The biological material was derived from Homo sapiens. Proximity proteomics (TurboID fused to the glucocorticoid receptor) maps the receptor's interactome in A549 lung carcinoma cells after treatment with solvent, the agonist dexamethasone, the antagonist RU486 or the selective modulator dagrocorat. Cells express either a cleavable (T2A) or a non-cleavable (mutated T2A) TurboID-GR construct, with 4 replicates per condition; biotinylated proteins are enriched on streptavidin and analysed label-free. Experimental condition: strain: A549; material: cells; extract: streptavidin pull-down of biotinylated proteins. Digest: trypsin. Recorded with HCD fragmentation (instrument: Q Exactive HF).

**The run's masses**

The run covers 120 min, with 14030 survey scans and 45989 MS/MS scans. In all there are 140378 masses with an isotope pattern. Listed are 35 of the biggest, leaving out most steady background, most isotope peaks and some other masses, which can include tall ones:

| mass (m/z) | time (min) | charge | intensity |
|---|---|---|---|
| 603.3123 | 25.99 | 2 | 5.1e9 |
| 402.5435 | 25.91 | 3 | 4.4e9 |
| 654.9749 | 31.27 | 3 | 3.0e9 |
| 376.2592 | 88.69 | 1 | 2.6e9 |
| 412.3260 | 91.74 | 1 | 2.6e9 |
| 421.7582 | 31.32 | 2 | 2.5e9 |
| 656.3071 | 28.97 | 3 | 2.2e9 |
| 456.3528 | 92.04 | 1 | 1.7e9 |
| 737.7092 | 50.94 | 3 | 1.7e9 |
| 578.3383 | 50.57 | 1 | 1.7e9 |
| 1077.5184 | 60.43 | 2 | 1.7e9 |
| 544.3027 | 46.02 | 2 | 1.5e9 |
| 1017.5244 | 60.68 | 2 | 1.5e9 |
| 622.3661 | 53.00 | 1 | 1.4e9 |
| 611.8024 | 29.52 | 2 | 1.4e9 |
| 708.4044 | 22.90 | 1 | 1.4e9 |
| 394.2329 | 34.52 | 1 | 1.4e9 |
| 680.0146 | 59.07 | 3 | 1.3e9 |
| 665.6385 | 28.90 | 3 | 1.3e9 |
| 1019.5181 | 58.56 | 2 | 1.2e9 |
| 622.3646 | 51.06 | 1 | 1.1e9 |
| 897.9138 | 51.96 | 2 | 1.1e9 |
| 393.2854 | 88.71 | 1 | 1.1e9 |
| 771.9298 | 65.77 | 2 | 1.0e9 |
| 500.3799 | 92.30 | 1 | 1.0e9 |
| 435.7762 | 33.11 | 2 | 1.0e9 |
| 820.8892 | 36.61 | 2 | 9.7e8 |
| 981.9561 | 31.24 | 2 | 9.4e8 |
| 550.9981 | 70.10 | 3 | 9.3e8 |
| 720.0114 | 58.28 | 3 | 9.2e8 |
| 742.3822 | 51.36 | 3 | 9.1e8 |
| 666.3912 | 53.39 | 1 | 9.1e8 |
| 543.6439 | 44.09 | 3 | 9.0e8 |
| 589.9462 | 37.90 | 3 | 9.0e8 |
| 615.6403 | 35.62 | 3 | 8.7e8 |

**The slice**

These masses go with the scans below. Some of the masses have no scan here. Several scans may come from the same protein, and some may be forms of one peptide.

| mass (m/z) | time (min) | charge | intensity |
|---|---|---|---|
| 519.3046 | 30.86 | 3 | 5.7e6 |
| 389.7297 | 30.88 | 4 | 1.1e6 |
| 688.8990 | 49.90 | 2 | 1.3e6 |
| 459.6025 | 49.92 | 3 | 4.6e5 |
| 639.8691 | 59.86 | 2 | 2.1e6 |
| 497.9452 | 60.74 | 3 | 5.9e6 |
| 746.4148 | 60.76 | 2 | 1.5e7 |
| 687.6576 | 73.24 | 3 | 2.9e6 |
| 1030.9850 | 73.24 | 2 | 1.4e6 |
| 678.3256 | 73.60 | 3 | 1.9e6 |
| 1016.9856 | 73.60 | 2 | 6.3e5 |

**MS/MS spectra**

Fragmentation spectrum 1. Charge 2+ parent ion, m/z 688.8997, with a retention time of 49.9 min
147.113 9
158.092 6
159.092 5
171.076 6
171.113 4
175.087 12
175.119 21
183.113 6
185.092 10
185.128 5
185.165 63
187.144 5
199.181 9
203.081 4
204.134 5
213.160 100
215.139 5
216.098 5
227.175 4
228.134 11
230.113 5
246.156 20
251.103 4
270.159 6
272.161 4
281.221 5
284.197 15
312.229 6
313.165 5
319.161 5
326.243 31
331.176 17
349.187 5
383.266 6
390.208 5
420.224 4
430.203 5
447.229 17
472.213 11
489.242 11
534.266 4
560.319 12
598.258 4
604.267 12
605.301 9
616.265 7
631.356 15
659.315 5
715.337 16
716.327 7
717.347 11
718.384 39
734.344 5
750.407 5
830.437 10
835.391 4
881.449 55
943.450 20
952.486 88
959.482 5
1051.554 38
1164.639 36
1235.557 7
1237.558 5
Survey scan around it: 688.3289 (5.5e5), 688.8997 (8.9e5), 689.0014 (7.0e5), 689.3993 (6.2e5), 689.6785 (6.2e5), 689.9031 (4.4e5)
Marked peaks: 175.12 is y(1) +R, 390.21 is y(3) +SQ, 447.23 is y(4) +G, 560.32 is y(5) +L, 631.36 is y(6) +A, 718.38 is y(7) +S, 881.45 is y(8) +Y, 952.49 is y(9) +A, 1051.55 is y(10) +V, 1164.64 is y(11) +L, 213.16 is b(2) +IV, 326.24 is b(3) +L, 158.09 is y(1)-NH3, 430.20 is y(4)-NH3, 185.17 is a(2), 171.11 is VA internal, 185.13 is AL internal, 216.10 is SQ internal, 251.10 is YS internal, 272.16 is SAL internal, 284.20 is LVA internal, 312.23 is VLV internal, 383.27 is VLVA internal
Putative peptide: IVLVAYSALGSQR - high
Protein: Aldo-keto reductase family 1 member C3 (AKR1C3, P42330) (or a close relative)

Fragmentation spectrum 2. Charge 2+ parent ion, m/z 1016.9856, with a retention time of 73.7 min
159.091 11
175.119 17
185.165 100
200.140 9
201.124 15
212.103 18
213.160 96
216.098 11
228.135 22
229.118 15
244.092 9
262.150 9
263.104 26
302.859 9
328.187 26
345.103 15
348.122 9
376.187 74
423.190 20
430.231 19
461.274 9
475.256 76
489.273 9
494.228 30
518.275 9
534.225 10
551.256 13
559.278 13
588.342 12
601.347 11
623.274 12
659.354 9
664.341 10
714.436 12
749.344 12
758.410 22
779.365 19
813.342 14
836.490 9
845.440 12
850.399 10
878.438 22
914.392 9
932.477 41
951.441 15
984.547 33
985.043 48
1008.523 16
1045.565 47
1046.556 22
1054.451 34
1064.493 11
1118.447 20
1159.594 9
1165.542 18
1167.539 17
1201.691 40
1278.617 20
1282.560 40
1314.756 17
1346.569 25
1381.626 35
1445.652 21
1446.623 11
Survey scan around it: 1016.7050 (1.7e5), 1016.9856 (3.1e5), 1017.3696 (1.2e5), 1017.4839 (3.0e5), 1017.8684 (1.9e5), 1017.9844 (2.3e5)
Marked peaks: 423.19 is y(3) +M[Oxidation]EK, 494.23 is y(4) +A, 623.27 is y(5) +E, 813.34 is y(6) +W[Trp->Kynurenin], 914.39 is y(7) +T, 1118.45 is y(9) +CT, 1346.57 is y(11) +DL, 1445.65 is y(12) +V, 213.16 is b(2) +VI, 475.26 is b(4) +FD, 588.34 is b(5) +I, 430.23 is y(4)-CH4SO, 749.34 is y(6)-CH4SO, 850.40 is y(7)-CH4SO, 951.44 is y(8)-CH4SO, 1054.45 is y(9)-CH4SO, 1167.54 is y(10)-CH4SO, 1282.56 is y(11)-CH4SO, 1381.63 is y(12)-CH4SO, 185.17 is a(2), 328.19 is DIV internal, 348.12 is EAM[Oxidation] internal, 376.19 is IFD internal, 489.27 is IFDI internal, 159.09 is imm(W)
Putative peptide: VIFDIVDLCTTW[Trp->Kynurenin]EAM[Oxidation]EK - fairly high
Protein: Aldo-keto reductase family 1 member C3 (AKR1C3, P42330)

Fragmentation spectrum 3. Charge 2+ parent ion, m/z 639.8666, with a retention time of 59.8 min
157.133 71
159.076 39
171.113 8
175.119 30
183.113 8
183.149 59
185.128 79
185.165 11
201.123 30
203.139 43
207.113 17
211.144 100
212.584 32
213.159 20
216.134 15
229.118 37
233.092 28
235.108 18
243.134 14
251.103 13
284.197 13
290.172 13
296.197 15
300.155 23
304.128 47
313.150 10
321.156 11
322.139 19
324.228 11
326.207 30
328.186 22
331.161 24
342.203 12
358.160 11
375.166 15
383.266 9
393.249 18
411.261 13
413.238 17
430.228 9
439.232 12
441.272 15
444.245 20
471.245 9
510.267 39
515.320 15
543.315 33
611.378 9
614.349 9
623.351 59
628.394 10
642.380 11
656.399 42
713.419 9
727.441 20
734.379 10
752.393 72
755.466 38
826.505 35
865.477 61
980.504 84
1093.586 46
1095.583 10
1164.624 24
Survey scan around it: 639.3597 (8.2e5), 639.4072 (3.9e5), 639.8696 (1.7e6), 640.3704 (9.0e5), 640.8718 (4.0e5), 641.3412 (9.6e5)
Marked peaks: 203.14 is y(2) +AL, 290.17 is y(3) +S, 216.13 is b(2) +SK, 331.16 is b(3) +D, 444.25 is b(4) +I, 543.32 is b(5) +V, 656.40 is b(6) +L, 755.47 is b(7) +V, 826.51 is b(8) +A, 313.15 is b(3)-H2O, 515.32 is a(5)
Putative peptide: SKDIVLVAYSAL - high
Protein: Aldo-keto reductase family 1 member C3 (AKR1C3, P42330) (or a close relative)
Apparently also in the isolation window: LALDLEIATYR/2 at m/z 639.36, with 175.12 is y(1), 185.13 is b(2), 413.24 is b(4), 439.23 is y(3), 510.27 is y(4), 623.35 is y(5), 752.39 is y(6), 865.48 is y(7), 980.50 is y(8), 1093.59 is y(9), 1164.62 is y(10)

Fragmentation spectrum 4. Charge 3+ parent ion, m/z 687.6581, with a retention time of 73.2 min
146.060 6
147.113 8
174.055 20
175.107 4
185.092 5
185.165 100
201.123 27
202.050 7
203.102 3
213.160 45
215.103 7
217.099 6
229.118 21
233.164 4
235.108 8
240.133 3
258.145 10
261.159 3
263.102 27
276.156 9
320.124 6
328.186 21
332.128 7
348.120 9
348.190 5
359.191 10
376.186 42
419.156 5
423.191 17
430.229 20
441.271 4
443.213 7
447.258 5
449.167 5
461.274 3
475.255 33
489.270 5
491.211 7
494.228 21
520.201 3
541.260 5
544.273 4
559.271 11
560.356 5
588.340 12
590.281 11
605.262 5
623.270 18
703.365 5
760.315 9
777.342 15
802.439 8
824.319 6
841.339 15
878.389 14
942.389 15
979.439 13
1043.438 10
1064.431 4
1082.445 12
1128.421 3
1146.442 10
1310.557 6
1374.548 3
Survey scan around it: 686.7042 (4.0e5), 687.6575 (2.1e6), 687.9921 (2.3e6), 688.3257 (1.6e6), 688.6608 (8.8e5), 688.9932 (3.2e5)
Against scan 2, the neutral mass is about 28.00 Da heavier. The peaks in common include scan 2's b(2), b(4), b(5), y(3), y(4) and y(5). Shifted by that mass: that scan's y(6) to 841.34, y(7) to 942.39, y(9) to 1146.44, y(11) to 1374.55.
Marked peaks: 147.11 is y(1) +K, 276.16 is y(2) +E, 423.19 is y(3) +M[Oxidation], 494.23 is y(4) +A, 623.27 is y(5) +E, 841.34 is y(6) +W[Dioxidation], 942.39 is y(7) +T, 1043.44 is y(8) +T, 1146.44 is y(9) +C, 1374.55 is y(11) +DL, 213.16 is b(2) +VI, 475.26 is b(4) +FD, 588.34 is b(5) +I, 802.44 is b(7) +VD, 258.15 is y(2)-H2O, 359.19 is y(3)-CH4SO, 430.23 is y(4)-CH4SO, 559.27 is y(5)-CH4SO, 605.26 is y(5)-H2O, 777.34 is y(6)-CH4SO, 824.32 is y(6)-NH3, 878.39 is y(7)-CH4SO, 979.44 is y(8)-CH4SO, 1082.45 is y(9)-CH4SO, 1310.56 is y(11)-CH4SO, 185.17 is a(2), 447.26 is a(4), 175.11 is TT-CO internal, 185.09 is TT-H2O internal, 201.12 is DI-CO internal, 203.10 is TT internal, 215.10 is VD internal, 217.10 is LC internal, 229.12 is DI internal, 233.16 is IF-CO internal, 235.11 is FD-CO internal, 261.16 is IF internal, 263.10 is FD internal, 320.12 is TW[Dioxidation] internal, 328.19 is DIV internal, 332.13 is DLC internal, 348.12 is W[Dioxidation]E internal, 376.19 is IFD internal, 419.16 is W[Dioxidation]EA internal, 441.27 is IVDL internal, 443.21 is DIVD internal, 449.17 is TW[Dioxidation]E internal, 489.27 is IFDI internal, 520.20 is TW[Dioxidation]EA internal
Putative peptide: VIFDIVDLCTTW[Dioxidation]EAM[Oxidation]EK - fairly high
Protein: Aldo-keto reductase family 1 member C3 (AKR1C3, P42330)

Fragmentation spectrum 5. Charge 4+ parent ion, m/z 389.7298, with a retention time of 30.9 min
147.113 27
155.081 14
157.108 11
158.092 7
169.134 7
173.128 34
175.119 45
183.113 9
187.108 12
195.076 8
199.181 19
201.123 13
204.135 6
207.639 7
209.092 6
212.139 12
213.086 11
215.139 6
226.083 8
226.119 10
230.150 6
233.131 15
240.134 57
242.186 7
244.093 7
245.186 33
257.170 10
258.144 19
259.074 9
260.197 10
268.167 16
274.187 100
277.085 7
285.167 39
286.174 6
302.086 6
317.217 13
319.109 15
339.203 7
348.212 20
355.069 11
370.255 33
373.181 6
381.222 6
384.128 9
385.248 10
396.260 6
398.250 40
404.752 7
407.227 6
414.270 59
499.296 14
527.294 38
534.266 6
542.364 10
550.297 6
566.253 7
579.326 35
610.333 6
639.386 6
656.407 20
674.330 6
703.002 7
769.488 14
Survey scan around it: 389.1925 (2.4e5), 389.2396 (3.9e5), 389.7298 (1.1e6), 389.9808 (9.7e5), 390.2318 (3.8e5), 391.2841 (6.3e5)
Marked peaks: 147.11 is y(1) +K, 260.20 is y(2) +L, 317.22 is y(3) +G, 414.27 is y(4) +P, 207.64 is y(4)^2, 542.36 is y(5) +K, 656.41 is y(6) +N, 769.49 is y(7) +L, 385.25 is y(7)^2, 257.17 is y(7)^3, 285.17 is b(2) +RQ, 398.25 is b(3) +L, 527.29 is b(4) +E, 674.33 is b(5) +M[Oxidation], 242.19 is y(2)-H2O, 396.26 is y(4)-H2O, 639.39 is y(6)-NH3, 381.22 is b(3)-NH3, 610.33 is b(5)-CH4SO, 370.26 is a(3), 499.30 is a(4), 268.17 is PGL internal
Putative peptide: RQLEM[Oxidation]ILNKPGLK - high
Protein: Aldo-keto reductase family 1 member C3 (AKR1C3, P42330) (or a close relative)

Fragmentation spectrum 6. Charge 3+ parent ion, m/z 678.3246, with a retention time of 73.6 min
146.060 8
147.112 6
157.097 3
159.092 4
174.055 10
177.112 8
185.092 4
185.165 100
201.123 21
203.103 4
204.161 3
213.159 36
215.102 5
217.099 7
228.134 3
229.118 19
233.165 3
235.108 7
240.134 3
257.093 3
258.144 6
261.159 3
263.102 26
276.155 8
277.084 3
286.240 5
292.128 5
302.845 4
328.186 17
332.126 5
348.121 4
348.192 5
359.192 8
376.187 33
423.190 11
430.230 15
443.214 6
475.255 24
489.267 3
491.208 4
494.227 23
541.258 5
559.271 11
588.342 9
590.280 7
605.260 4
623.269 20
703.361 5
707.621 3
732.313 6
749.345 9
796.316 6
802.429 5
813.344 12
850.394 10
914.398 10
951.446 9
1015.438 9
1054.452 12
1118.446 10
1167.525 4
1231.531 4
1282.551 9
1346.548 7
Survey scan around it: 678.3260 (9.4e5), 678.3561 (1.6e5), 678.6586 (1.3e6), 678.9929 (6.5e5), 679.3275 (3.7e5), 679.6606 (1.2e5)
The same neutral mass as scan 2, in a different charge state and at about the same time. Recurring here: that scan's b(5), y(3), y(4), y(5), y(6), y(7), y(9) and y(11).
Marked peaks: 147.11 is y(1) +K, 276.16 is y(2) +E, 423.19 is y(3) +M[Oxidation], 494.23 is y(4) +A, 623.27 is y(5) +E, 813.34 is y(6) +W[Trp->Kynurenin], 914.40 is y(7) +T, 1015.44 is y(8) +T, 1118.45 is y(9) +C, 1231.53 is y(10) +L, 1346.55 is y(11) +D, 213.16 is b(2) +VI, 475.26 is b(4) +FD, 588.34 is b(5) +I, 802.43 is b(7) +VD, 258.14 is y(2)-H2O, 359.19 is y(3)-CH4SO, 430.23 is y(4)-CH4SO, 559.27 is y(5)-CH4SO, 605.26 is y(5)-H2O, 749.35 is y(6)-CH4SO, 796.32 is y(6)-NH3, 850.39 is y(7)-CH4SO, 951.45 is y(8)-CH4SO, 1054.45 is y(9)-CH4SO, 1167.53 is y(10)-CH4SO, 185.17 is a(2), 185.09 is TT-H2O internal, 201.12 is DI-CO internal, 203.10 is TT internal, 215.10 is VD internal, 217.10 is LC internal, 229.12 is DI internal, 233.17 is IF-CO internal, 235.11 is FD-CO internal, 261.16 is IF internal, 263.10 is FD internal, 277.08 is M[Oxidation]E internal, 292.13 is TW[Trp->Kynurenin] internal, 328.19 is DIV internal, 332.13 is DLC internal, 348.12 is EAM[Oxidation] internal, 376.19 is IFD internal, 443.21 is DIVD internal, 489.27 is IFDI internal, 159.09 is imm(W)
Putative peptide: VIFDIVDLCTTW[Trp->Kynurenin]EAM[Oxidation]EK - fairly high
Protein: Aldo-keto reductase family 1 member C3 (AKR1C3, P42330)

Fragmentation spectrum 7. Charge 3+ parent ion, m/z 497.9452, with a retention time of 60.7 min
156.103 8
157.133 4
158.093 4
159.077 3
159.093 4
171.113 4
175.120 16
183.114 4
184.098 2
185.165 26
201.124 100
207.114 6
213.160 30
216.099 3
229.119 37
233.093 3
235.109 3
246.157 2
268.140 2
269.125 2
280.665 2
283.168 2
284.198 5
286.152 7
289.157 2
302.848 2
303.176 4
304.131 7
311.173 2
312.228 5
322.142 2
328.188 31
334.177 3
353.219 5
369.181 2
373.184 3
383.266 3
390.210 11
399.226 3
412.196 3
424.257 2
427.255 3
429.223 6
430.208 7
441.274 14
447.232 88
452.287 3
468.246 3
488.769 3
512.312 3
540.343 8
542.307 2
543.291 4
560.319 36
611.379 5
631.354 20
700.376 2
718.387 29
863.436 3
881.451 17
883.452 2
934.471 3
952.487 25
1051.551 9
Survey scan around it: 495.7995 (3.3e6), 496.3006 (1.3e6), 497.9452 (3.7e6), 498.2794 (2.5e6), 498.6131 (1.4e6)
Against scan 1, this peptide measures about 115.03 Da heavier. Shared peaks include scan 1's y(3), y(4), y(5), y(6), y(7), y(8), y(9) and y(10). Moved by the same mass: scan 1's b(2) to 328.19 (b(3) here), b(3) to 441.27 (b(4) here).
Marked peaks: 175.12 is y(1) +R, 303.18 is y(2) +Q, 390.21 is y(3) +S, 447.23 is y(4) +G, 560.32 is y(5) +L, 280.67 is y(5)^2, 631.35 is y(6) +A, 718.39 is y(7) +S, 881.45 is y(8) +Y, 952.49 is y(9) +A, 1051.55 is y(10) +V, 229.12 is b(2) +DI, 328.19 is b(3) +V, 441.27 is b(4) +L, 540.34 is b(5) +V, 611.38 is b(6) +A, 158.09 is y(1)-NH3, 286.15 is y(2)-NH3, 373.18 is y(3)-NH3, 429.22 is y(4)-H2O, 430.21 is y(4)-NH3, 542.31 is y(5)-H2O, 543.29 is y(5)-NH3, 700.38 is y(7)-H2O, 863.44 is y(8)-H2O, 934.47 is y(9)-H2O, 201.12 is a(2), 159.08 is SA internal, 171.11 is VA internal, 185.17 is IV-CO internal, 207.11 is AY-CO internal, 213.16 is IV internal, 216.10 is SQ internal, 235.11 is AY internal, 284.20 is LVA internal, 304.13 is AYS-H2O internal, 312.23 is VLV internal, 322.14 is AYS internal, 334.18 is VAY internal, 383.27 is VLVA internal
Putative peptide: DIVLVAYSALGSQR - high
Protein: Aldo-keto reductase family 1 member C3 (AKR1C3, P42330) (or a close relative)

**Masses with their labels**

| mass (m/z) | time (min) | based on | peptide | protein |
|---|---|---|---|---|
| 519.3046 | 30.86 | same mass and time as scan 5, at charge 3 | RQLEM[Oxidation]ILNKPGLK | AKR1C3 (or a close relative) |
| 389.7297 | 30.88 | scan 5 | RQLEM[Oxidation]ILNKPGLK | AKR1C3 (or a close relative) |
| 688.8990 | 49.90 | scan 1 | IVLVAYSALGSQR | AKR1C3 (or a close relative) |
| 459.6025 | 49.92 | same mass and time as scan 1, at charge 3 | IVLVAYSALGSQR | AKR1C3 (or a close relative) |
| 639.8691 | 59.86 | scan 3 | SKDIVLVAYSAL | AKR1C3 (or a close relative) |
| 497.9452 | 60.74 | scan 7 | DIVLVAYSALGSQR | AKR1C3 (or a close relative) |
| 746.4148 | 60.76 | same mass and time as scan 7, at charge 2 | DIVLVAYSALGSQR | AKR1C3 (or a close relative) |
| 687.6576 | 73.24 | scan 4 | VIFDIVDLCTTW[Dioxidation]EAM[Oxidation]EK | AKR1C3 |
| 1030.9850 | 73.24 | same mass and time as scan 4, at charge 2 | VIFDIVDLCTTW[Dioxidation]EAM[Oxidation]EK | AKR1C3 |
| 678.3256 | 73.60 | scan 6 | VIFDIVDLCTTW[Trp->Kynurenin]EAM[Oxidation]EK | AKR1C3 |
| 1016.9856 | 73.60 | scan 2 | VIFDIVDLCTTW[Trp->Kynurenin]EAM[Oxidation]EK | AKR1C3 |

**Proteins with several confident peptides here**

- Scans 1, 2, 3, 4, 5, 6 and 7: 5 peptides of Aldo-keto reductase family 1 member C3 (AKR1C3, P42330). These scans cover residues 137-153, 171-183 and 208-223 of its 323 residues. 4 of the peptides could also come from a close relative.